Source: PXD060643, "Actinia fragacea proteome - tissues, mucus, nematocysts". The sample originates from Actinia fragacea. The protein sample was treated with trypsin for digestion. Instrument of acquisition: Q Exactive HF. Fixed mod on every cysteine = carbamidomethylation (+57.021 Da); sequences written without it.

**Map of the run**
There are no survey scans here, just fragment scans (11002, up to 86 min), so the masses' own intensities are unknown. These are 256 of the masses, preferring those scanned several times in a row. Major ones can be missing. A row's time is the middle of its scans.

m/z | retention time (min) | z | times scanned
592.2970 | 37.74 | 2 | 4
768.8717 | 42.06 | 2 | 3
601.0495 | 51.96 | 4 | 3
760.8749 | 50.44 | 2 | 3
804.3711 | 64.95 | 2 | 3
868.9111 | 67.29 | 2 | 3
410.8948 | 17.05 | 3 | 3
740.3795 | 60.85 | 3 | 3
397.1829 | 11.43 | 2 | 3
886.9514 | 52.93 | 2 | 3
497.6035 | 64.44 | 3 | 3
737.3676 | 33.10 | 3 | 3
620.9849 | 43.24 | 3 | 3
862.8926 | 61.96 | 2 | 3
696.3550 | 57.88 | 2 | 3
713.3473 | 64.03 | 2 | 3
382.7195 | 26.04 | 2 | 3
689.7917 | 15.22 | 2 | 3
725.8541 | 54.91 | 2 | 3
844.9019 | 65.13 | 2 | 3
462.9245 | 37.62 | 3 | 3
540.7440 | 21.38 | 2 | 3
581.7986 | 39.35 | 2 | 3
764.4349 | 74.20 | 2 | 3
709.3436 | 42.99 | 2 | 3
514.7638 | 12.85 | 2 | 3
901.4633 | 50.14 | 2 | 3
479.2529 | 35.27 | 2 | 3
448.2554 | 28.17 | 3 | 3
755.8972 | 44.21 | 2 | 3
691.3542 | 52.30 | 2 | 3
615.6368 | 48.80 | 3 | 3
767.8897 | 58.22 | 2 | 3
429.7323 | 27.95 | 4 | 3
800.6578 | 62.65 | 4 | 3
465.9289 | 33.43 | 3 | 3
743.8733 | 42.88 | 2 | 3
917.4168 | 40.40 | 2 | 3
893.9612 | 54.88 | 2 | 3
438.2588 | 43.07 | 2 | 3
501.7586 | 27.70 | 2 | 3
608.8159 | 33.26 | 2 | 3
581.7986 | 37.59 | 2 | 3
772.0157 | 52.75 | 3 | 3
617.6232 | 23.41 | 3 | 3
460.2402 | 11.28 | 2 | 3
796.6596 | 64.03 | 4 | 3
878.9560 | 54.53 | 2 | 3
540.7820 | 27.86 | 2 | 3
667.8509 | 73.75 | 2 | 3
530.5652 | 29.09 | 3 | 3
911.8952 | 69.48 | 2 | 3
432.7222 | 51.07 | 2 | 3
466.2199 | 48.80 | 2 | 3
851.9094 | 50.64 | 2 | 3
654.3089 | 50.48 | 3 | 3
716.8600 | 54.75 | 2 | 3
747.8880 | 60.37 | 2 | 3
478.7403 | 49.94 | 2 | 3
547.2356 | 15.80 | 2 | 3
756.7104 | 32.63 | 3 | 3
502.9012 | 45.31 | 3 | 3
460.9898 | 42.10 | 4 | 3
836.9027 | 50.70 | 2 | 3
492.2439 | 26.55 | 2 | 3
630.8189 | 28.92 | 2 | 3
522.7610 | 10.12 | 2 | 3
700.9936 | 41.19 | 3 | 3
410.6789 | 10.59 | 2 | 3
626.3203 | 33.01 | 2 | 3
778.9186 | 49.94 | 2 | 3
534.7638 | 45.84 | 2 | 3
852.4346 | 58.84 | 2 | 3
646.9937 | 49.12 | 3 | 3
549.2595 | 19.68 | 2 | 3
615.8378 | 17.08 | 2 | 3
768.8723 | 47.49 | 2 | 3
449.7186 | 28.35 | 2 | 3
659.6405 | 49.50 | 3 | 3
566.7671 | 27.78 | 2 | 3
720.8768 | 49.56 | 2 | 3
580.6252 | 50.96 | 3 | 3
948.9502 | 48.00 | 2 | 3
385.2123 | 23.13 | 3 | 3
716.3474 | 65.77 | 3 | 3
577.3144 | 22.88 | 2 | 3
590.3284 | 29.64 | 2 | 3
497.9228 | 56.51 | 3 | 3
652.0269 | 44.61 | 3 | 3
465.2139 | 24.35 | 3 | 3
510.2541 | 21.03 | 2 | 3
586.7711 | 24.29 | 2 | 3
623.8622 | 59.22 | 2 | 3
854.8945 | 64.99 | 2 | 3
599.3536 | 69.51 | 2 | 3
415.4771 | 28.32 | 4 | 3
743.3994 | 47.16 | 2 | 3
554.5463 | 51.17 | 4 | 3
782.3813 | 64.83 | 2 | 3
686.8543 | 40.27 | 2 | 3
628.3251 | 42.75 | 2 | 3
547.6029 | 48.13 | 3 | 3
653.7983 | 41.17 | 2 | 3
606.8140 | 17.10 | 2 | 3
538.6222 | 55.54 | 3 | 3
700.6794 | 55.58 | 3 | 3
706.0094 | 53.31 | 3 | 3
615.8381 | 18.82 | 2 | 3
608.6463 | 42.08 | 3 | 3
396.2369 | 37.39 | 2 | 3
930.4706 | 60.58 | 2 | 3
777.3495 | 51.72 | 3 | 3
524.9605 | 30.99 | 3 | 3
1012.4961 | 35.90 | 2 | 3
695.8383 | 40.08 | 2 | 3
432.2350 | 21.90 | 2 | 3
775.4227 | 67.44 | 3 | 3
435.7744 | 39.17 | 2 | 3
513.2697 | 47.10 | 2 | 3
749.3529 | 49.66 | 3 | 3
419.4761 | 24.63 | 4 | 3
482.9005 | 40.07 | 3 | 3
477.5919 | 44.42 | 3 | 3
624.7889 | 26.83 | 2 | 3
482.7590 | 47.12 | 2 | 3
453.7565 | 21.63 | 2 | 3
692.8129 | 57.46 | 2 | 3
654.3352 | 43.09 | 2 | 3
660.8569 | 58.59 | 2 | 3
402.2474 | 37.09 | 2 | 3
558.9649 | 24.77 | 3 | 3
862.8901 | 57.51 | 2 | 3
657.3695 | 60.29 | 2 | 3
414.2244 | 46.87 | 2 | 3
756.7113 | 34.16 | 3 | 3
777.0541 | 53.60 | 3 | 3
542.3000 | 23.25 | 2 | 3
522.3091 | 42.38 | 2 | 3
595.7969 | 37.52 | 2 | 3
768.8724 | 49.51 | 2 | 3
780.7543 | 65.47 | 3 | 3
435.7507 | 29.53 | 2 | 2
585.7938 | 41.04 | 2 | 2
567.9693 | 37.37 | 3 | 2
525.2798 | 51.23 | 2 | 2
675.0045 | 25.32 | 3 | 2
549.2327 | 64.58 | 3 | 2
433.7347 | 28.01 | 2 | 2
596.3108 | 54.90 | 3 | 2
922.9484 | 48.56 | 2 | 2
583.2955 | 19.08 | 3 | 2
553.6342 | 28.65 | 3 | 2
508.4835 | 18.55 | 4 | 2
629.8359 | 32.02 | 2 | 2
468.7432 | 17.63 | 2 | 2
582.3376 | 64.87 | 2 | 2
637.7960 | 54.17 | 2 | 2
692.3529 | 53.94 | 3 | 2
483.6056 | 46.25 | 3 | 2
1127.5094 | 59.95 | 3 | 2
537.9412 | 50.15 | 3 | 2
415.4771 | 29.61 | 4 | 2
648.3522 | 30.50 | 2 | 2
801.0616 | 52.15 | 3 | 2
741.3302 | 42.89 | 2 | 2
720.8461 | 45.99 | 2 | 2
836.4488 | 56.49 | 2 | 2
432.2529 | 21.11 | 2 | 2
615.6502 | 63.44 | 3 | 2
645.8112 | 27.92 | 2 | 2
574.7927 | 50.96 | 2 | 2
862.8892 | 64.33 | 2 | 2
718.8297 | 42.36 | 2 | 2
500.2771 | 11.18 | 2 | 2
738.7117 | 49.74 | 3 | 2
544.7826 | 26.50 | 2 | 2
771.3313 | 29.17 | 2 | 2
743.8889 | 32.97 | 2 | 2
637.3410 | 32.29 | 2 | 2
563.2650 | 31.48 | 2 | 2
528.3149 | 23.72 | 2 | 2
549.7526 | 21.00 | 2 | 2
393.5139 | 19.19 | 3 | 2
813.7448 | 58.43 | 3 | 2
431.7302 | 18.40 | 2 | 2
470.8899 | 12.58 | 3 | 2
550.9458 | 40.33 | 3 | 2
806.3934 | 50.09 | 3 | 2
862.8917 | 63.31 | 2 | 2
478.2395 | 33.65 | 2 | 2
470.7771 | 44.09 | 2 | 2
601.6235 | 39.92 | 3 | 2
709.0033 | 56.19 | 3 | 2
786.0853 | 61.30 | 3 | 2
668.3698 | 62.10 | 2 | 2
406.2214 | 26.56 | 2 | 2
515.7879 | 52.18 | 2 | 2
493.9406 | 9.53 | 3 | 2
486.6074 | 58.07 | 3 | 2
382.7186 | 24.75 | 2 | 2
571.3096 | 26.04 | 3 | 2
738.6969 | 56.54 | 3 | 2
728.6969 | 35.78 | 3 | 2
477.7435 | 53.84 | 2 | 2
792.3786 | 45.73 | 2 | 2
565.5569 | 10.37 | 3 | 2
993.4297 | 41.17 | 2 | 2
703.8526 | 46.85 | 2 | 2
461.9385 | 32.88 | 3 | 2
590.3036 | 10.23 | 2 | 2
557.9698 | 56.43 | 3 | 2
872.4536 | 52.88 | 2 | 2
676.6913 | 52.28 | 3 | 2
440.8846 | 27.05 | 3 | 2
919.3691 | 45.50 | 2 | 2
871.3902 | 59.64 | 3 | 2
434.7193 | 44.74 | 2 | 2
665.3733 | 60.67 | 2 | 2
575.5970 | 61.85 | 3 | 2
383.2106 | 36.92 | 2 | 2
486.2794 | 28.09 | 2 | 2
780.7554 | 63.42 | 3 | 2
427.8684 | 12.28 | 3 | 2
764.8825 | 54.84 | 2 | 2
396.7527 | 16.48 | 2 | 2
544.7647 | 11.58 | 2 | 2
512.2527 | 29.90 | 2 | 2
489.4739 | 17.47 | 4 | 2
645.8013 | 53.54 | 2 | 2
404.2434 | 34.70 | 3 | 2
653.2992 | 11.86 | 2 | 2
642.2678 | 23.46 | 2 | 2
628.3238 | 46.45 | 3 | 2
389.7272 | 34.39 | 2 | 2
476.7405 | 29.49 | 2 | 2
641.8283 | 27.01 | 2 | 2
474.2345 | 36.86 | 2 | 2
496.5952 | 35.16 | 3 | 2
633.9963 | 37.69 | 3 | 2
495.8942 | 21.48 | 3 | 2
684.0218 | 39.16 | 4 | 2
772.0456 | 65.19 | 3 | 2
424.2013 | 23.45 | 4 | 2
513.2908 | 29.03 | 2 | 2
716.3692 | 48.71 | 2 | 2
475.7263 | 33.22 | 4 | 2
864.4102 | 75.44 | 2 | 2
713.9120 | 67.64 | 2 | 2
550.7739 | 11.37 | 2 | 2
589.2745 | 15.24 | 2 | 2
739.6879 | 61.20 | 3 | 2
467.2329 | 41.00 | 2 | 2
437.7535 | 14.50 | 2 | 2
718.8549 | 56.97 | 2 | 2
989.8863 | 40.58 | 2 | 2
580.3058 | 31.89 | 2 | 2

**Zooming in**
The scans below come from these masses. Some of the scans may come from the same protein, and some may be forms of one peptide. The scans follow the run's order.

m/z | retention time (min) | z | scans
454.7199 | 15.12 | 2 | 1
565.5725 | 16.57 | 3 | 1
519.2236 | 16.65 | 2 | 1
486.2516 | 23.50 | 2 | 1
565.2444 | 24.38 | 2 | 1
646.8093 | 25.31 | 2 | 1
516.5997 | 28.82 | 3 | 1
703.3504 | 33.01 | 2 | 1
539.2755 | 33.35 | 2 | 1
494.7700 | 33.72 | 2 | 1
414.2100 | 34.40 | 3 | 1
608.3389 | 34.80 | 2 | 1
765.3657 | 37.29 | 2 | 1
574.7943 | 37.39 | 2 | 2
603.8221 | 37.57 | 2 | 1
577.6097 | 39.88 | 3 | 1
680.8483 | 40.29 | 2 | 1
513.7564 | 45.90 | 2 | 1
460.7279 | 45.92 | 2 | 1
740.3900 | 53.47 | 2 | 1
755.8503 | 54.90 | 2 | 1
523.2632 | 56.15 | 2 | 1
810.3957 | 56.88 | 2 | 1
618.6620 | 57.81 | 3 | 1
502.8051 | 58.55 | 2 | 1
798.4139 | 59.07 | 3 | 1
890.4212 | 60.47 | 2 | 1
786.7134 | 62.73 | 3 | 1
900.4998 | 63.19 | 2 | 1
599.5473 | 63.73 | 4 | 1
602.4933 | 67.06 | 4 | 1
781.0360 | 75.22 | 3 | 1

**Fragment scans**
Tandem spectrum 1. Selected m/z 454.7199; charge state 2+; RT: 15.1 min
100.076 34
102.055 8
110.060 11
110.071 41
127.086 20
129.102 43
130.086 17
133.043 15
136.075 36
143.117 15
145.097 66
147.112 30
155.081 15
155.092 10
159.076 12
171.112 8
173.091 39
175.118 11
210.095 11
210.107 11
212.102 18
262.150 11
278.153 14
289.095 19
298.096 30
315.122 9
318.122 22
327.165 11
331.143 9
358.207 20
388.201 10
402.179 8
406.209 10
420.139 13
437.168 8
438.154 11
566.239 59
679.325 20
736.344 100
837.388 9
Peaks accounted for:
* 147.112 = y1+
* 278.153 = y2+
* 406.209 = y3+
* 566.239 = y4+
* 679.325 = y5+
* 736.344 = y6+
* 837.388 = y7+
* 173.091 = b2+
* 129.102 = y1-H2O+
* 130.086 = y1-NH3+
* 388.201 = y3-H2O+
* 155.081 = b2-H2O+
* 212.102 = b3-H2O+
* 145.097 = a2+
* 143.117 = GL-CO internal
* 159.076 = TG internal
* 171.112 = GL internal
* 289.095 = CQ internal
* 331.143 = GLC internal
* 402.179 = LCQ internal
* 133.043 = immonium C(cam)
Interpretation: ATGLCQMK
Est. probability: 99%
Protein: Uncharacterized protein LOC116307022 (LOC116307022, A0A6P8J0N4, Actinia tenebrosa)

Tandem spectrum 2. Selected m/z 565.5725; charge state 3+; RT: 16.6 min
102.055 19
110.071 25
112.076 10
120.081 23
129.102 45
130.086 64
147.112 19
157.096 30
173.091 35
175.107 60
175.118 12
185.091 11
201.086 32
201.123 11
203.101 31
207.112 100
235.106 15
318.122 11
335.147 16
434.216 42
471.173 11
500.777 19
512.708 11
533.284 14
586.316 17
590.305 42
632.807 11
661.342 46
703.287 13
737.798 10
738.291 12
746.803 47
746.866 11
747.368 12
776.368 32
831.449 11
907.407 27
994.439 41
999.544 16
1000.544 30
Peaks accounted for:
* 175.118 = y1+
* 335.147 = y2+
* 434.216 = y3+
* 533.284 = y4+
* 590.305 = y5+
* 661.342 = y6+
* 776.368 = y7+
* 907.407 = y8+
* 994.439 = y9+
* 703.287 = y12++
* 746.803 = y13++
* 203.101 = b2+
* 318.122 = y2-NH3+
* 737.798 = y13-H2O++
* 738.291 = y13-NH3++
* 185.091 = b2-H2O+
* 175.107 = a2+
* 129.102 = GV-CO internal
* 157.096 = GV internal
* 110.071 = immonium H
Interpretation: TTSCNHSMDAGVVCR
Est. probability: 99%
Protein: Deleted in malignant brain tumors 1 protein-like (LOC116301324, A0A6P8IHA4, Actinia tenebrosa)

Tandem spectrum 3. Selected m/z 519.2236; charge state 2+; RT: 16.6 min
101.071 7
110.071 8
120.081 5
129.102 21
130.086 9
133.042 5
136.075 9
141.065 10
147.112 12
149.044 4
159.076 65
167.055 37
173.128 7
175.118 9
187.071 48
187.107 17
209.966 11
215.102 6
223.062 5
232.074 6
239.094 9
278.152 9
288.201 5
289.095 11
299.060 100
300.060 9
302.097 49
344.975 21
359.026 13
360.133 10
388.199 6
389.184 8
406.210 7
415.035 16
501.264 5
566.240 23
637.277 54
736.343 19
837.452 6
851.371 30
Peaks accounted for:
* 147.112 = y1+
* 278.152 = y2+
* 406.210 = y3+
* 566.240 = y4+
* 637.277 = y5+
* 736.343 = y6+
* 851.371 = y7+
* 187.071 = b2+
* 302.097 = b3+
* 129.102 = y1-H2O+
* 130.086 = y1-NH3+
* 388.199 = y3-H2O+
* 389.184 = y3-NH3+
* 159.076 = a2+
* 187.107 = DV-CO internal
* 215.102 = DV internal
* 232.074 = AC internal
* 289.095 = CQ internal
* 360.133 = ACQ internal
* 101.071 = immonium Q
* 133.042 = immonium C(cam)
Interpretation: DADVACQMK
Est. probability: 99%
Protein: Deleted in malignant brain tumors 1 protein-like (LOC116301324, A0A6P8IHA4, Actinia tenebrosa)

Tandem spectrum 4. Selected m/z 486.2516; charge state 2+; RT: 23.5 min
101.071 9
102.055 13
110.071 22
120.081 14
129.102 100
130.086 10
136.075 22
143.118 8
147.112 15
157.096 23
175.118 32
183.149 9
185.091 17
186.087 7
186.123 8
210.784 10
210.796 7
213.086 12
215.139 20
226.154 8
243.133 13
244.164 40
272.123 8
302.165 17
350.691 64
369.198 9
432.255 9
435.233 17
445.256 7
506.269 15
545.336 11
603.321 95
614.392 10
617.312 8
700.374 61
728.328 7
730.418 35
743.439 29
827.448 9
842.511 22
Peaks accounted for:
* 175.118 = y1+
* 435.233 = y3+
* 506.269 = y4+
* 603.321 = y5+
* 302.165 = y5++
* 700.374 = y6+
* 350.691 = y6++
* 157.096 = b2+
* 272.123 = b3+
* 129.102 = a2+
* 185.091 = DP-CO internal
* 213.086 = DP internal
* 136.075 = immonium Y
Interpretation: GVDPPAPYR
Est. probability: 99%
Protein: Myb-like protein X (LOC116293919, A0A6P8HNM3, Actinia tenebrosa)

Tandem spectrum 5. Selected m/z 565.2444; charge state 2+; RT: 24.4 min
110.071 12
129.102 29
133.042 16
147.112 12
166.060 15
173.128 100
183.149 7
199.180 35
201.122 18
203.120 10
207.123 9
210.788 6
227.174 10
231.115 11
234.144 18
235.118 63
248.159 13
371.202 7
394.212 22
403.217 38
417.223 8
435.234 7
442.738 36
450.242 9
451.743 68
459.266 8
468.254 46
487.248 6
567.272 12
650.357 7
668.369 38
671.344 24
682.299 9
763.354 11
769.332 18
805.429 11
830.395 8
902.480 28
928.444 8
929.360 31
Peaks accounted for:
* 147.112 = y1+
* 248.159 = y2+
* 567.272 = y5+
* 682.299 = y6+
* 769.332 = y7+
* 929.360 = y8+
* 201.122 = b2+
* 129.102 = y1-H2O+
* 173.128 = a2+
* 133.042 = immonium C(cam)
Interpretation: SICSDGFDTK
Est. probability: 99%
Protein: a variant or close relative of Deleted in malignant brain tumors 1 protein-like (LOC116301324, A0A6P8IHA4, Actinia tenebrosa)

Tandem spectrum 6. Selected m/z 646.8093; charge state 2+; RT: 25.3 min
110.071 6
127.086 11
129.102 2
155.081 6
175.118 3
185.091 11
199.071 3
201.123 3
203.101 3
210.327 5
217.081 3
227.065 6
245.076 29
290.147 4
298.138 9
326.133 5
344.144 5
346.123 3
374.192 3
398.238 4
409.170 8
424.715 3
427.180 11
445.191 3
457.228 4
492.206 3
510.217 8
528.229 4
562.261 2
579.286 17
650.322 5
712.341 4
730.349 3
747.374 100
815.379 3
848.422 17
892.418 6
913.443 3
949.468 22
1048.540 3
Peaks accounted for:
* 175.118 = y1+
* 579.286 = y5+
* 650.322 = y6+
* 747.374 = y7+
* 374.192 = y7++
* 848.422 = y8+
* 424.715 = y8++
* 949.468 = y9+
* 1048.540 = y10+
* 245.076 = b2+
* 344.144 = b3+
* 445.191 = b4+
* 562.261 = y5-NH3+
* 730.349 = y7-NH3+
* 227.065 = b2-H2O+
* 326.133 = b3-H2O+
* 427.180 = b4-H2O+
* 528.229 = b5-H2O+
* 217.081 = a2+
* 185.091 = TT-H2O internal
* 201.123 = VT internal
* 203.101 = TT internal
Interpretation: EDVTTPAPYSGR
Est. probability: 99%
Protein: Deleted in malignant brain tumors 1 protein-like (LOC116301324, A0A6P8IHA4, Actinia tenebrosa)

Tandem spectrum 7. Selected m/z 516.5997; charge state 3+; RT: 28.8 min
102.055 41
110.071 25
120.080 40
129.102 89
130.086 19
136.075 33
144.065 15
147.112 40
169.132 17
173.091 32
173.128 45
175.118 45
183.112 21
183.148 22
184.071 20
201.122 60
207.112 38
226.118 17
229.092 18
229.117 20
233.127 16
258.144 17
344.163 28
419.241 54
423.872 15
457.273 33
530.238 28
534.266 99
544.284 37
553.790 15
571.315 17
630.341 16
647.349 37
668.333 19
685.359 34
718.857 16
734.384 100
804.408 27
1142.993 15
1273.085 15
Peaks accounted for:
* 175.118 = y1+
* 419.241 = y3+
* 534.266 = y4+
* 647.349 = y5+
* 734.384 = y6+
* 457.273 = b5+
* 571.315 = b6+
* 685.359 = b7+
* 668.333 = b7-NH3+
* 102.055 = immonium E
Interpretation: KGTAVNNESIDIMR
Est. probability: 99%
Protein: Uncharacterized protein LOC116295164 (LOC116295164, A0A6P8I1K6, Actinia tenebrosa)

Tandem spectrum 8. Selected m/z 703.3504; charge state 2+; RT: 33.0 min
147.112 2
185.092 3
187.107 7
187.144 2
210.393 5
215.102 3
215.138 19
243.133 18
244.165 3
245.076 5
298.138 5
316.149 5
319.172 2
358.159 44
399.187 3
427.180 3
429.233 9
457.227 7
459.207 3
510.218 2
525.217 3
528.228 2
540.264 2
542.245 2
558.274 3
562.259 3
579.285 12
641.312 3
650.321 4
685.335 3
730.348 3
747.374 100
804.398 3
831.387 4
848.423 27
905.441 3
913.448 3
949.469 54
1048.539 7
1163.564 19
Against scan 6, the neutral mass is about 113.08 Da heavier. Recurring here: that scan's y5+, y6+, y7+, y8+, y9+ and y10+. Moved by the same mass: that scan's b2+ to 358.159 (b3+ here), b3+ to 457.227 (b4+ here), b4+ to 558.274 (b5+ here).
Peaks accounted for:
* 319.172 = y3+
* 579.285 = y5+
* 650.321 = y6+
* 747.374 = y7+
* 848.423 = y8+
* 949.469 = y9+
* 1048.539 = y10+
* 1163.564 = y11+
* 243.133 = b2+
* 358.159 = b3+
* 457.227 = b4+
* 558.274 = b5+
* 562.259 = y5-NH3+
* 730.348 = y7-NH3+
* 540.264 = b5-H2O+
* 641.312 = b6-H2O+
* 215.138 = a2+
* 429.233 = a4+
* 187.107 = DV-CO internal
* 215.102 = DV internal
* 245.076 = ED internal
* 298.138 = DVT-H2O internal
* 316.149 = DVT internal
Interpretation: LEDVTTPAPYSGR
Est. probability: 99%
Protein: Deleted in malignant brain tumors 1 protein-like (LOC116301324, A0A6P8IHA4, Actinia tenebrosa)

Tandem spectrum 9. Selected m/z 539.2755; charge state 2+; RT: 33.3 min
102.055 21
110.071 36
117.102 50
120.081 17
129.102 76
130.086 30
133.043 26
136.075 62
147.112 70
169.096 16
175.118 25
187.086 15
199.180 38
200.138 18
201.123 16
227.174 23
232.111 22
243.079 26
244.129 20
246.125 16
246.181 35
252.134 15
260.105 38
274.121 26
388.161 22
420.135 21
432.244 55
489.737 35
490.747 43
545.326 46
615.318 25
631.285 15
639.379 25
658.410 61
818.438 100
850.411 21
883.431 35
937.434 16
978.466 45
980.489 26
Peaks accounted for:
* 147.112 = y1+
* 246.181 = y2+
* 432.244 = y4+
* 545.326 = y5+
* 658.410 = y6+
* 818.438 = y7+
* 978.466 = y8+
* 489.737 = y8++
* 260.105 = b2+
* 420.135 = b3+
* 129.102 = y1-H2O+
* 130.086 = y1-NH3+
* 232.111 = a2+
* 199.180 = LI-CO internal
* 227.174 = LI internal
* 246.125 = CL-CO internal
* 274.121 = CL internal
* 102.055 = immonium E
* 133.043 = immonium C(cam)
Interpretation: VCCLIGEVK
Est. probability: 99%
Protein: Superoxide dismutase [Cu-Zn] (LOC116305326, A0A6P8IYQ1, Actinia tenebrosa)

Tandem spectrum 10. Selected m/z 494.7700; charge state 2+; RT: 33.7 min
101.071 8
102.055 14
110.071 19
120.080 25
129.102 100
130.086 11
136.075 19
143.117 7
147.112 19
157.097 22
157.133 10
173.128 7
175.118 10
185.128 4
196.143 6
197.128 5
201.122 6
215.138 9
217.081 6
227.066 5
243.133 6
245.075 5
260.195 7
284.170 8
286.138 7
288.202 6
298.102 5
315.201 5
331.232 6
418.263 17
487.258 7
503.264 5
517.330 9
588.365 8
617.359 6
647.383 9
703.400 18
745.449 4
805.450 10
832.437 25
Peaks accounted for:
* 147.112 = y1+
* 260.195 = y2+
* 331.232 = y3+
* 418.263 = y4+
* 517.330 = y5+
* 588.365 = y6+
* 703.400 = y7+
* 832.437 = y8+
* 157.097 = b2+
* 286.138 = b3+
* 130.086 = y1-NH3+
* 129.102 = a2+
* 157.133 = AI-CO internal
* 185.128 = AI internal
* 217.081 = ED-CO internal
* 227.066 = ED-H2O internal
* 245.075 = ED internal
* 102.055 = immonium E
Interpretation: GVEDAVSAIK
Est. probability: 99%
Protein: Myb-like protein X (LOC116293919, A0A6P8HNM3, Actinia tenebrosa)

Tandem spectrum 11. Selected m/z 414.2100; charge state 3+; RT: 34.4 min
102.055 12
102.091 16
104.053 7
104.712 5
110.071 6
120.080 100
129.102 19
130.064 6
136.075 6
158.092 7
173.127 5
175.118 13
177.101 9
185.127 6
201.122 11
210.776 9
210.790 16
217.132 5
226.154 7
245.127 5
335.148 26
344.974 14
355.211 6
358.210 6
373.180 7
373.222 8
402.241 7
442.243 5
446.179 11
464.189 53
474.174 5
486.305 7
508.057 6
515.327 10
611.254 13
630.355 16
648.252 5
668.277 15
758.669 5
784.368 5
Peaks accounted for:
* 175.118 = y1+
* 335.148 = y2+
* 464.189 = y3+
* 611.254 = y4+
* 668.277 = y5+
* 226.154 = b2+
* 373.222 = b3+
* 486.305 = b4+
* 630.355 = b6+
* 158.092 = y1-NH3+
* 446.179 = y3-H2O+
* 355.211 = b3-H2O+
* 173.127 = LS-CO internal
* 201.122 = LS internal
* 217.132 = PF-CO internal
* 245.127 = PF internal
* 358.210 = PFL internal
* 102.055 = immonium E
* 120.080 = immonium F
Interpretation: KPFLSGFECR
Est. probability: 99%
Protein: a variant or close relative of Deleted in malignant brain tumors 1 protein-like (LOC116301324, A0A6P8IHA4, Actinia tenebrosa)

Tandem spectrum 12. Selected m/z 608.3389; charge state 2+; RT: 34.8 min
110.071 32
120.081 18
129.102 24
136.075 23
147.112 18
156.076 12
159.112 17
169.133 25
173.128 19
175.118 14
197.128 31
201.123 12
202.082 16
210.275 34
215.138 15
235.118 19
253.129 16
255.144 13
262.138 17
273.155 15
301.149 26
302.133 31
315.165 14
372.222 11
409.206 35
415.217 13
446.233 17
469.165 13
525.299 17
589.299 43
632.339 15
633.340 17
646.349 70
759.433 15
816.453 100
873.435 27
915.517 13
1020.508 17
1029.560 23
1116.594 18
Peaks accounted for:
* 175.118 = y1+
* 446.233 = y4+
* 646.349 = y6+
* 759.433 = y7+
* 816.453 = y8+
* 915.517 = y9+
* 1029.560 = y11+
* 1116.594 = y12+
* 301.149 = b4+
* 255.144 = y2-NH3+
* 315.165 = y6-NH3++
* 159.112 = a2+
* 273.155 = a4+
* 202.082 = SGG internal
Interpretation: VSGGVGISISSPR
Est. probability: 99%
Protein: Uncharacterized protein LOC116297910 (LOC116297910, A0A6P8I3Q6, Actinia tenebrosa)

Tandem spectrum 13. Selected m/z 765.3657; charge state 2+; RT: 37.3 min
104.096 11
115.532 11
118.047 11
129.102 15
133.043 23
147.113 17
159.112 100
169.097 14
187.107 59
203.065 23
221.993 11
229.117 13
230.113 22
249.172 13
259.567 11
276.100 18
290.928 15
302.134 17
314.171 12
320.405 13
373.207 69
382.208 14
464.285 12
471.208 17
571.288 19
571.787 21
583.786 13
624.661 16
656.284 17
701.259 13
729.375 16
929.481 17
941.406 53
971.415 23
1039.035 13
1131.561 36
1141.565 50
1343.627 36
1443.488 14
Peaks accounted for: no ion series assigned
Interpretation: unidentified

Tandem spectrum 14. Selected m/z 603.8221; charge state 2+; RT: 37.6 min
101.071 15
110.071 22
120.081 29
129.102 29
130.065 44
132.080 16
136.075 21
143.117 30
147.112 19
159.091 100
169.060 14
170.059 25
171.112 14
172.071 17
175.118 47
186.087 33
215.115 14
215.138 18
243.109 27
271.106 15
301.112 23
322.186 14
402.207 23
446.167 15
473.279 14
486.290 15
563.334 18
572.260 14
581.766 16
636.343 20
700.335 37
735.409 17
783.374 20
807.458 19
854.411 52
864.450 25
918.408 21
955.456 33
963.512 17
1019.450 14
Peaks accounted for:
* 175.118 = y1+
* 473.279 = y5+
* 636.343 = y6+
* 735.409 = y7+
* 864.450 = y8+
* 963.512 = y9+
* 172.071 = b2+
* 243.109 = b3+
* 215.115 = a3+
* 136.075 = immonium Y
Interpretation: NGAVEVYGLAGR at M+1
Est. probability: 99%
Protein: Myb-like protein X (LOC116293919, A0A6P8HNM3, Actinia tenebrosa)

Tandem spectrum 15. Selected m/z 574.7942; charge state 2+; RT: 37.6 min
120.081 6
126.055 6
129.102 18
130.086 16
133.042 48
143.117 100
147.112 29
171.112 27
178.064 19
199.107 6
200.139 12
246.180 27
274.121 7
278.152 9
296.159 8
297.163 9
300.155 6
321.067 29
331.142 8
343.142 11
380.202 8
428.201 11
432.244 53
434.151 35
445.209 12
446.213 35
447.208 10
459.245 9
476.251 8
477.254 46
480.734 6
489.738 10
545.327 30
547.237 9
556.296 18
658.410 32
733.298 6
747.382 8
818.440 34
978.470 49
Compared with scan 9, this peptide measures about 71.04 Da heavier. The peaks in common include scan 9's y1+, y2+, y4+, y5+, y6+, y7+, y8+ and y8++. Moved by the same mass: that scan's b2+ to 331.142 (b3+ here).
Peaks accounted for:
* 147.112 = y1+
* 246.180 = y2+
* 432.244 = y4+
* 545.327 = y5+
* 658.410 = y6+
* 818.440 = y7+
* 978.470 = y8+
* 489.738 = y8++
* 171.112 = b2+
* 331.142 = b3+
* 129.102 = y1-H2O+
* 130.086 = y1-NH3+
* 480.734 = y8-H2O++
* 143.117 = a2+
* 274.121 = CL internal
* 300.155 = IGE internal
* 321.067 = CC internal
* 434.151 = CCL internal
* 547.237 = CCLI internal
* 133.042 = immonium C(cam)
Interpretation: AVCCLIGEVK
Est. probability: 99%
Protein: Superoxide dismutase [Cu-Zn] (LOC116305326, A0A6P8IYQ1, Actinia tenebrosa)

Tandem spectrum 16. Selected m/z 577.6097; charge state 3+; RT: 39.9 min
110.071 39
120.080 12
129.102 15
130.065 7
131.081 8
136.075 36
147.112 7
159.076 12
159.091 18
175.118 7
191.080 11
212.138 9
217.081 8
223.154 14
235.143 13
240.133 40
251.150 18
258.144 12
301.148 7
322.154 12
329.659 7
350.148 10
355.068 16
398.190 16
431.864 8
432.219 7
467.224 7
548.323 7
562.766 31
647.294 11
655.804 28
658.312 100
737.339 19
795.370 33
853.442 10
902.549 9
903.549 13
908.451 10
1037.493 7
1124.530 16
Peaks accounted for:
* 175.118 = y1+
* 432.219 = y4+
* 658.312 = y6+
* 329.659 = y6++
* 795.370 = y7+
* 398.190 = y7++
* 908.451 = y8+
* 1037.493 = y9+
* 1124.530 = y10+
* 562.766 = y10++
* 655.804 = y11++
* 737.339 = y12++
* 159.076 = b2+
* 258.144 = b3+
* 647.294 = y11-NH3++
* 240.133 = b3-H2O+
* 131.081 = a2+
* 217.081 = SE internal
* 223.154 = LH-CO internal
* 251.150 = LH internal
* 322.154 = YW-CO internal
* 350.148 = YW internal
* 467.224 = SELH internal
* 110.071 = immonium H
* 136.075 = immonium Y
* 159.091 = immonium W
Interpretation: GTVYWSELHPEEAGR
Est. probability: 99%
Protein: Uncharacterized protein LOC116297910 (LOC116297910, A0A6P8I3Q6, Actinia tenebrosa)

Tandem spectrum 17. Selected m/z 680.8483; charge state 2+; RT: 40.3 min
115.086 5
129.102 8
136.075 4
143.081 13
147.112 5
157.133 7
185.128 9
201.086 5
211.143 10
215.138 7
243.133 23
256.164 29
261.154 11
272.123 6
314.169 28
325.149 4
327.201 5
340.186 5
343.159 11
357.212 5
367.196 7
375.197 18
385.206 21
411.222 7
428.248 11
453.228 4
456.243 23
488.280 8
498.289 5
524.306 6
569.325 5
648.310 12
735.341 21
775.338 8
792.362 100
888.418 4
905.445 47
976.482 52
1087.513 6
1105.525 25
Peaks accounted for:
* 147.112 = y1+
* 261.154 = y2+
* 375.197 = y3+
* 488.280 = y4+
* 648.310 = y5+
* 735.341 = y6+
* 792.362 = y7+
* 905.445 = y8+
* 453.228 = y8++
* 976.482 = y9+
* 1105.525 = y10+
* 143.081 = b2+
* 256.164 = b3+
* 385.206 = b4+
* 456.243 = b5+
* 569.325 = b6+
* 129.102 = y1-H2O+
* 775.338 = y7-NH3+
* 888.418 = y8-NH3+
* 1087.513 = y10-H2O+
* 367.196 = b4-H2O+
* 115.086 = a2+
* 357.212 = a4+
* 428.248 = a5+
* 157.133 = AL-CO internal
* 185.128 = AL internal
* 201.086 = EA internal
* 215.138 = LE-CO internal
* 243.133 = LE internal
* 314.169 = ALE internal
Interpretation: AALEALGSCLNNK
Est. probability: 99%
Protein: Serine hydroxymethyltransferase (LOC116295461, A0A6P8HUZ8, Actinia tenebrosa)

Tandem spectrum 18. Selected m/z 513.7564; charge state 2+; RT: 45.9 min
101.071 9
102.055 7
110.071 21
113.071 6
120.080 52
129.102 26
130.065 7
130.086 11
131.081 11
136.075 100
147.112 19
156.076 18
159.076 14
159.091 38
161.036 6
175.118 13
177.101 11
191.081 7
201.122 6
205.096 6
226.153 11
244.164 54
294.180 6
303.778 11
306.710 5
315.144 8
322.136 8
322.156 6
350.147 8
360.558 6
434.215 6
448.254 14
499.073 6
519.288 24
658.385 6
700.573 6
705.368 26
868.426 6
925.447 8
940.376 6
Peaks accounted for:
* 147.112 = y1+
* 244.164 = y2+
* 448.254 = y4+
* 519.288 = y5+
* 705.368 = y6+
* 868.426 = y7+
* 925.447 = y8+
* 159.076 = b2+
* 322.136 = b3+
* 129.102 = y1-H2O+
* 130.086 = y1-NH3+
* 226.153 = y2-H2O+
* 131.081 = a2+
* 177.101 = GF-CO internal
* 205.096 = GF internal
* 315.144 = WAG internal
* 322.156 = YW-CO internal
* 350.147 = YW internal
* 120.080 = immonium F
* 136.075 = immonium Y
* 159.091 = immonium W
Interpretation: TGYWAGFPK
Est. probability: 99%
Protein: Uncharacterized protein LOC116295164 (LOC116295164, A0A6P8I1K6, Actinia tenebrosa)

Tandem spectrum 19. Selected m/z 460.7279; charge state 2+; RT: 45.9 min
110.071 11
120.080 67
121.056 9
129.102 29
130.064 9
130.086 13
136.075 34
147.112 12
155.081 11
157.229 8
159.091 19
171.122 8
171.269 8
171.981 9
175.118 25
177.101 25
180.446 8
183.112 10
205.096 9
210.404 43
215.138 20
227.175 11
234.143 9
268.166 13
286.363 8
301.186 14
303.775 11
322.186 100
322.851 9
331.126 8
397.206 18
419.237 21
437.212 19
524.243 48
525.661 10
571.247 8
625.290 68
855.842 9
Peaks accounted for:
* 175.118 = y1+
* 322.186 = y2+
* 437.212 = y3+
* 524.243 = y4+
* 625.290 = y5+
* 397.206 = b4+
* 155.081 = a2+
* 268.166 = a3+
* 215.138 = LT internal
* 120.080 = immonium F
Interpretation: (pyro)-QALTSDFR
Est. probability: 99%
Protein: Serine hydroxymethyltransferase (LOC116295461, A0A6P8HUZ8, Actinia tenebrosa)

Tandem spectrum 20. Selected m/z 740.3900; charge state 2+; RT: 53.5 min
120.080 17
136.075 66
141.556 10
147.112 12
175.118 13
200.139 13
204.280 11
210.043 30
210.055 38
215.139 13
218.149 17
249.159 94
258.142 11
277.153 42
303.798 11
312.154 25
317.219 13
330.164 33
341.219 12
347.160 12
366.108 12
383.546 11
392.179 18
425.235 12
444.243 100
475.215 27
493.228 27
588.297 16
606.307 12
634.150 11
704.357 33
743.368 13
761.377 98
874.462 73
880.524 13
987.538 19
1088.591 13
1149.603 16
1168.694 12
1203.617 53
Peaks accounted for:
* 147.112 = y1+
* 218.149 = y2+
* 444.243 = y4+
* 704.357 = y6+
* 761.377 = y7+
* 874.462 = y8+
* 987.538 = y9+
* 1088.591 = y10+
* 1203.617 = y11+
* 277.153 = b2+
* 392.179 = b3+
* 493.228 = b4+
* 606.307 = b5+
* 200.139 = y2-H2O+
* 330.164 = y3-NH3+
* 743.368 = y7-H2O+
* 475.215 = b4-H2O+
* 588.297 = b5-H2O+
* 249.159 = a2+
* 215.139 = TL internal
* 136.075 = immonium Y
Interpretation: YIDTLIGPYPEAK
Est. probability: 99%
Protein: Uncharacterized protein LOC116297910 (LOC116297910, A0A6P8I3Q6, Actinia tenebrosa)

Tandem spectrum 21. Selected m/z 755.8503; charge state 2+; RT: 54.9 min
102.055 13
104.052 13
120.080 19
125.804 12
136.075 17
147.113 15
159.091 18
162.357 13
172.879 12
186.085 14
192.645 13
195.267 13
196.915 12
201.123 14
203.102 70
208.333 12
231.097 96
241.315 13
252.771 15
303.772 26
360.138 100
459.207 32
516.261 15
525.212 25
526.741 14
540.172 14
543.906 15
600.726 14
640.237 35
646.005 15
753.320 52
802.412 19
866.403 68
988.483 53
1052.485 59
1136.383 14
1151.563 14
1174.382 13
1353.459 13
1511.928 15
Peaks accounted for:
* 147.113 = y1+
* 525.212 = y4+
* 640.237 = y5+
* 753.320 = y6+
* 866.403 = y7+
* 1052.485 = y8+
* 526.741 = y8++
* 1151.563 = y9+
* 231.097 = b2+
* 360.138 = b3+
* 459.207 = b4+
* 802.412 = y7-CH4SO+
* 988.483 = y8-CH4SO+
* 203.102 = a2+
* 102.055 = immonium E
* 104.052 = immonium M
* 159.091 = immonium W
Interpretation: TEEVWLLDM(ox)ACK
Est. probability: 99%
Protein: Deleted in malignant brain tumors 1 protein-like (LOC116301324, A0A6P8IHA4, Actinia tenebrosa)

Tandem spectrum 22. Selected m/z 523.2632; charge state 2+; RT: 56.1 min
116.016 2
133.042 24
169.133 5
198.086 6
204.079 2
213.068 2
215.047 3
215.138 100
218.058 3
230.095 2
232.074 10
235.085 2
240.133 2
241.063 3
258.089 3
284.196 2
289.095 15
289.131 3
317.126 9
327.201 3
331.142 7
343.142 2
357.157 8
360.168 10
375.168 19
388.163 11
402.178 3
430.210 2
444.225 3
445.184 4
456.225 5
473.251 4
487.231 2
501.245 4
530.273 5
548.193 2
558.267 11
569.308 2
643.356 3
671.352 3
Peaks accounted for:
* 215.138 = y2+
* 375.168 = y3+
* 232.074 = b2+
* 289.095 = b3+
* 388.163 = b4+
* 501.245 = b5+
* 558.267 = b6+
* 671.352 = b7+
* 357.157 = y3-H2O+
* 204.079 = a2+
* 360.168 = a4+
* 473.251 = a5+
* 530.273 = a6+
* 643.356 = a7+
* 218.058 = CG internal
* 230.095 = CP-CO internal
* 258.089 = CP internal
* 284.196 = IGI internal
* 317.126 = CGV internal
* 327.201 = GVIG internal
* 331.142 = GIC internal
* 430.210 = CGVI internal
* 444.225 = IGIC internal
* 133.042 = immonium C(cam)
Interpretation: ACGVIGICPV
Est. probability: 99%
Protein: Superoxide dismutase [Cu-Zn] (LOC116305326, A0A6P8IYQ1, Actinia tenebrosa)

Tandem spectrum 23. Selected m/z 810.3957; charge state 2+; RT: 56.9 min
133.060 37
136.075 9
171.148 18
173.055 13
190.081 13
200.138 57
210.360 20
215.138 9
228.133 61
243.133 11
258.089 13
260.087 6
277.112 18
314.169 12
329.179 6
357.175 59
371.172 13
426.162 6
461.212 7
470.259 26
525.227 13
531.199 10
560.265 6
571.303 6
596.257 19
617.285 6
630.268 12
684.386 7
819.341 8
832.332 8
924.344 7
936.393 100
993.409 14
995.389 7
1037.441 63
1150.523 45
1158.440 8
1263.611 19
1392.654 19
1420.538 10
Peaks accounted for: no ion series assigned
Interpretation: not identified

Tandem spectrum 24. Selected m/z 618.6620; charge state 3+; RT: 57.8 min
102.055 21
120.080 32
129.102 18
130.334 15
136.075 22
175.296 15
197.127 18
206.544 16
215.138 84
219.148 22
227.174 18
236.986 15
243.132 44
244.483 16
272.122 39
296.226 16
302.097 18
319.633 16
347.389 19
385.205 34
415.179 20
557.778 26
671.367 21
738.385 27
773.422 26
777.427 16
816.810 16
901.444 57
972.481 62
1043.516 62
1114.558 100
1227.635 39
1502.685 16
Peaks accounted for:
* 738.385 = y6+
* 901.444 = y7+
* 972.481 = y8+
* 1043.516 = y9+
* 1114.558 = y10+
* 557.778 = y10++
* 1227.635 = y11+
* 243.132 = b2+
* 415.179 = b4+
* 215.138 = a2+
* 227.174 = IL internal
* 272.122 = GDV internal
* 302.097 = EGD internal
* 385.205 = GDVI internal
* 102.055 = immonium E
* 136.075 = immonium Y
Interpretation: IEGDVILAAAYSHELPR
Est. probability: 99%
Protein: Large ribosomal subunit protein uL18 (LOC116297925, A0A6P8IBE7, Actinia tenebrosa)

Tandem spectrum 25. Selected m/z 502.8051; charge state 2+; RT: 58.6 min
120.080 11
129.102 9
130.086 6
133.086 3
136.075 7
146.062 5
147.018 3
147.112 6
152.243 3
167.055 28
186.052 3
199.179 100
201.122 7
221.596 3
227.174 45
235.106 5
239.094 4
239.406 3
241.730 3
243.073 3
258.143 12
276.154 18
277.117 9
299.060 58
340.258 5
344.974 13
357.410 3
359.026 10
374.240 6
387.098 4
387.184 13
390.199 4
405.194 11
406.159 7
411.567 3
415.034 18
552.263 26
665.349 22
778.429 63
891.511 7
Peaks accounted for:
* 147.112 = y1+
* 276.154 = y2+
* 405.194 = y3+
* 552.263 = y4+
* 665.349 = y5+
* 778.429 = y6+
* 891.511 = y7+
* 227.174 = b2+
* 340.258 = b3+
* 129.102 = y1-H2O+
* 130.086 = y1-NH3+
* 258.143 = y2-H2O+
* 387.184 = y3-H2O+
* 199.179 = a2+
* 277.117 = FE internal
* 374.240 = LLF internal
* 390.199 = LFE internal
* 406.159 = FEE internal
* 120.080 = immonium F
Interpretation: LILLFEEK
Est. probability: 99%
Protein: Allograft inflammatory factor 1-like isoform X1 (LOC116296482, A0A6P8I5U8, Actinia tenebrosa)

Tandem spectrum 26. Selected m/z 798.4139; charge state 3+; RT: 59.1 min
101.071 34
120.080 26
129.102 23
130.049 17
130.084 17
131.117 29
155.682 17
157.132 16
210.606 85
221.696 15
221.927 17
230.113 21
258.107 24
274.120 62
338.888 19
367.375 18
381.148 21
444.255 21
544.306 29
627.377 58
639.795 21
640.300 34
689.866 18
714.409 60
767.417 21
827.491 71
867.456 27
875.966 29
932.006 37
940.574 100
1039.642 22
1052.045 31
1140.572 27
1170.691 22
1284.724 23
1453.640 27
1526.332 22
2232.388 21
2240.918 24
Peaks accounted for:
* 627.377 = y5+
* 714.409 = y6+
* 827.491 = y7+
* 940.574 = y8+
* 1039.642 = y9+
* 1170.691 = y10+
* 1284.724 = y11+
* 932.006 = y16++
* 1140.572 = y19++
* 274.120 = b2+
* 1453.640 = b12+
* 1052.045 = y18-NH3++
* 230.113 = QE-CO internal
* 258.107 = QE internal
* 101.071 = immonium Q
Interpretation: LCQELAEQHNMVIISPILER
Est. probability: 99%
Protein: Beta-ureidopropionase (LOC116289666, A0A6P8HIQ9, Actinia tenebrosa)

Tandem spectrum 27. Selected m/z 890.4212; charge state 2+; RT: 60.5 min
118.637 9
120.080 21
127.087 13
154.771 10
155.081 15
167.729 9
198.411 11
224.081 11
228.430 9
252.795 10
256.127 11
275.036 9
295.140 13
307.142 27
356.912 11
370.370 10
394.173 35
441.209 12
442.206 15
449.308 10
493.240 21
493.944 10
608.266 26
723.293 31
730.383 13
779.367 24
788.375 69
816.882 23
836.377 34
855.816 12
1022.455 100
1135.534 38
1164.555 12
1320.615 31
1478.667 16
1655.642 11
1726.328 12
Peaks accounted for:
* 307.142 = y2+
* 394.173 = y3+
* 493.240 = y4+
* 608.266 = y5+
* 723.293 = y6+
* 836.377 = y7+
* 1022.455 = y8+
* 1135.534 = y9+
* 1320.615 = y11+
* 788.375 = y14++
* 816.882 = y15++
* 779.367 = y14-H2O++
* 442.206 = b5-H2O+
* 127.087 = GP-CO internal
* 155.081 = GP internal
* 256.127 = PGT internal
* 441.209 = PGTGQ internal
* 120.080 = immonium F
Interpretation: FGPGTGQIWLDDVSCK
Est. probability: 99%
Protein: Deleted in malignant brain tumors 1 protein-like isoform X1 (LOC116300431, A0A6P8IAJ2, Actinia tenebrosa)

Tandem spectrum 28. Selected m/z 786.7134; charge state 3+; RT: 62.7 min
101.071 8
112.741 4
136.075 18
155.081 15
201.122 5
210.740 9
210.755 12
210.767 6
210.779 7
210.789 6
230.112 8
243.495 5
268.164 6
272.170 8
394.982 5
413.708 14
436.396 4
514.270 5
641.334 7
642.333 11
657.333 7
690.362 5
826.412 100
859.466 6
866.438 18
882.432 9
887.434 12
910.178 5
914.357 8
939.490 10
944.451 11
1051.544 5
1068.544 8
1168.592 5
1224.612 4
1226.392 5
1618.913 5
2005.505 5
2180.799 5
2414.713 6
Peaks accounted for:
* 272.170 = y2+
* 514.270 = y5+
* 642.333 = y6+
* 826.412 = y8+
* 413.708 = y8++
* 939.490 = y9+
* 1168.592 = y11+
* 641.334 = y12++
* 914.357 = b8+
* 230.112 = TQ internal
* 101.071 = immonium Q
* 136.075 = immonium Y
Interpretation: MNGYYDVAYITQIPSQAGNPR
Est. probability: 90%
Protein: a variant or close relative of Deleted in malignant brain tumors 1 protein-like (LOC116301324, A0A6P8IHA4, Actinia tenebrosa)

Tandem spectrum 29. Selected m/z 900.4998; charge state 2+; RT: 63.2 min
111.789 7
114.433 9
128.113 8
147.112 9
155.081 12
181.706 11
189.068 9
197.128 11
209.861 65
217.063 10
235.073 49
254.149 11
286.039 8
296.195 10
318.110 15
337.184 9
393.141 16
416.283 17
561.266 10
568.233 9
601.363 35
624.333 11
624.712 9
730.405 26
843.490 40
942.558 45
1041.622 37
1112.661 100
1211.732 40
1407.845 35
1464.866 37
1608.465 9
Peaks accounted for: no ion series assigned
Interpretation: unknown

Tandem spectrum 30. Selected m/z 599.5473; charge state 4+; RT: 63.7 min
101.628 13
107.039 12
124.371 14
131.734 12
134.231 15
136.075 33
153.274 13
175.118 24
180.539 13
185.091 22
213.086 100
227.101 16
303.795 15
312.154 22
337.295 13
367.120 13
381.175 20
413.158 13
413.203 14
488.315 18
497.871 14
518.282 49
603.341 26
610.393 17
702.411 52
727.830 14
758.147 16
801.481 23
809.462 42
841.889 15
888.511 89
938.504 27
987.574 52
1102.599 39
Peaks accounted for: no ion series assigned
Interpretation: none found

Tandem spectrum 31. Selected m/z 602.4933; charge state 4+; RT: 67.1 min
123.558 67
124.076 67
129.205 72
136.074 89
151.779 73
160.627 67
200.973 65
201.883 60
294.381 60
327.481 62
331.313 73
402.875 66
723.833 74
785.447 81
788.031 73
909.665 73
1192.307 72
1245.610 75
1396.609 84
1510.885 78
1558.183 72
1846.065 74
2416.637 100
Peaks accounted for: no ion series assigned
Interpretation: none found

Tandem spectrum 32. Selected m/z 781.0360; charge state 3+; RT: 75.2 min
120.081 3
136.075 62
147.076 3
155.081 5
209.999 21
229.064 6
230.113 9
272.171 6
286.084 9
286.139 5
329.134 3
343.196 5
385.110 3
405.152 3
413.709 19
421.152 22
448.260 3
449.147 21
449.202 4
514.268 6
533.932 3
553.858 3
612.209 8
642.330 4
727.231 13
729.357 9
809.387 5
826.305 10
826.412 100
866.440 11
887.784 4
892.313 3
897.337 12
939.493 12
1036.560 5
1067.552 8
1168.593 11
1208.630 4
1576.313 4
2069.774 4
Against scan 28, the neutral mass is about 17.03 Da lighter. Shared peaks include scan 28's y2+, y5+, y6+, y8+, y8++, y9+ and y11+. Moved by the same mass: that scan's b8+ to 897.337.
Peaks accounted for:
* 272.171 = y2+
* 514.268 = y5+
* 642.330 = y6+
* 729.357 = y7+
* 826.412 = y8+
* 413.709 = y8++
* 939.493 = y9+
* 1067.552 = y10+
* 1168.593 = y11+
* 229.064 = b2+
* 286.084 = b3+
* 449.147 = b4+
* 612.209 = b5+
* 727.231 = b6+
* 826.305 = b7+
* 897.337 = b8+
* 809.387 = y8-NH3+
* 421.152 = a4+
* 230.113 = TQ internal
* 286.139 = DVA internal
* 343.196 = ITQ internal
* 449.202 = YDVA internal
* 136.075 = immonium Y
Interpretation: MN(-nh3)GYYDVAYITQIPSQAGNPR
Est. probability: 70%
Protein: a variant or close relative of Deleted in malignant brain tumors 1 protein-like (LOC116301324, A0A6P8IHA4, Actinia tenebrosa), if the peptide is right

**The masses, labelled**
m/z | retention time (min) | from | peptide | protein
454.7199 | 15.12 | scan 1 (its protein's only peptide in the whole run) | ATGLCQMK | Uncharacterized protein LOC116307022 (A0A6P8J0N4) (rests on one peptide)
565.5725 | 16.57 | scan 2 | TTSCNHSMDAGVVCR | Deleted in malignant brain tumors 1 protein-like (A0A6P8IHA4)
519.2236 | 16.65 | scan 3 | DADVACQMK | Deleted in malignant brain tumors 1 protein-like (A0A6P8IHA4)
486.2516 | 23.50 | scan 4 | GVDPPAPYR | Myb-like protein X (A0A6P8HNM3)
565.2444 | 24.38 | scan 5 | SICSDGFDTK | a variant or close relative of Deleted in malignant brain tumors 1 protein-like (A0A6P8IHA4)
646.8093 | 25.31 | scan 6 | EDVTTPAPYSGR | Deleted in malignant brain tumors 1 protein-like (A0A6P8IHA4)
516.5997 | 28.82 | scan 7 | KGTAVNNESIDIMR | Uncharacterized protein LOC116295164 (A0A6P8I1K6)
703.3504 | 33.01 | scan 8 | LEDVTTPAPYSGR | Deleted in malignant brain tumors 1 protein-like (A0A6P8IHA4)
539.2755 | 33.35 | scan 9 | VCCLIGEVK | Superoxide dismutase [Cu-Zn] (A0A6P8IYQ1)
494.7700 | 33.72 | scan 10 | GVEDAVSAIK | Myb-like protein X (A0A6P8HNM3)
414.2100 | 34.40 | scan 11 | KPFLSGFECR | a variant or close relative of Deleted in malignant brain tumors 1 protein-like (A0A6P8IHA4)
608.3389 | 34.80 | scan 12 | VSGGVGISISSPR | Uncharacterized protein LOC116297910 (A0A6P8I3Q6)
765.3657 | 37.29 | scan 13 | unlabelled | -
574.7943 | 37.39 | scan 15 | AVCCLIGEVK | Superoxide dismutase [Cu-Zn] (A0A6P8IYQ1)
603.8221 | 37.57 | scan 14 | NGAVEVYGLAGR at M+1 | Myb-like protein X (A0A6P8HNM3)
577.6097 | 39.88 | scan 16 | GTVYWSELHPEEAGR | Uncharacterized protein LOC116297910 (A0A6P8I3Q6)
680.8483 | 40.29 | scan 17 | AALEALGSCLNNK | Serine hydroxymethyltransferase (A0A6P8HUZ8)
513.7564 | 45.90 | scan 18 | TGYWAGFPK | Uncharacterized protein LOC116295164 (A0A6P8I1K6)
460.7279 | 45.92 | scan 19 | (pyro)-QALTSDFR | Serine hydroxymethyltransferase (A0A6P8HUZ8)
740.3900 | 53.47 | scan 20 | YIDTLIGPYPEAK | Uncharacterized protein LOC116297910 (A0A6P8I3Q6)
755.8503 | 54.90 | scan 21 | TEEVWLLDM(ox)ACK | Deleted in malignant brain tumors 1 protein-like (A0A6P8IHA4)
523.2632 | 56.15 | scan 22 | ACGVIGICPV | Superoxide dismutase [Cu-Zn] (A0A6P8IYQ1)
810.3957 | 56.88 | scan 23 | unlabelled | -
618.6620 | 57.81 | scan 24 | IEGDVILAAAYSHELPR | Large ribosomal subunit protein uL18 (A0A6P8IBE7)
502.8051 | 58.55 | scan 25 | LILLFEEK | Allograft inflammatory factor 1-like isoform X1 (A0A6P8I5U8)
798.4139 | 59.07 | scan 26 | LCQELAEQHNMVIISPILER | Beta-ureidopropionase (A0A6P8HIQ9)
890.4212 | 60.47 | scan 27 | FGPGTGQIWLDDVSCK | Deleted in malignant brain tumors 1 protein-like isoform X1 (A0A6P8IAJ2)
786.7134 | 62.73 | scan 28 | MNGYYDVAYITQIPSQAGNPR | a variant or close relative of Deleted in malignant brain tumors 1 protein-like (A0A6P8IHA4)
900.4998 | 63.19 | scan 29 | unlabelled | -
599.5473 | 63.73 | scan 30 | unlabelled | -
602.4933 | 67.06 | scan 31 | unlabelled | -
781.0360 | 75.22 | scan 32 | MN(-nh3)GYYDVAYITQIPSQAGNPR (uncertain) | a variant or close relative of Deleted in malignant brain tumors 1 protein-like (A0A6P8IHA4), if the peptide is right

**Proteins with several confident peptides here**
- Scans 2, 3, 5, 6, 8, 11, 21 and 28: 8 peptides of Deleted in malignant brain tumors 1 protein-like (LOC116301324, A0A6P8IHA4, Actinia tenebrosa) or of its close relatives. Scan 32 may belong here too.
- Scans 4, 10 and 14: 3 peptides of Myb-like protein X (LOC116293919, A0A6P8HNM3, Actinia tenebrosa). These scans cover residues 119-130, 134-143 and 411-419 of its 577 residues.
- Scans 7 and 18: 2 peptides of Uncharacterized protein LOC116295164 (LOC116295164, A0A6P8I1K6, Actinia tenebrosa). These scans cover residues 111-124 and 268-276 of its 300 residues.
- Scans 9, 15 and 22: 3 peptides of Superoxide dismutase [Cu-Zn] (LOC116305326, A0A6P8IYQ1, Actinia tenebrosa). These scans cover residues 5-14 and 144-153 of its 153 residues.
- Scans 12, 16 and 20: 3 peptides of Uncharacterized protein LOC116297910 (LOC116297910, A0A6P8I3Q6, Actinia tenebrosa). These scans cover residues 38-52, 228-240 and 543-555 of its 654 residues.
- Scans 17 and 19: 2 peptides of Serine hydroxymethyltransferase (LOC116295461, A0A6P8HUZ8, Actinia tenebrosa). These scans cover residues 73-85 and 331-338 of its 495 residues.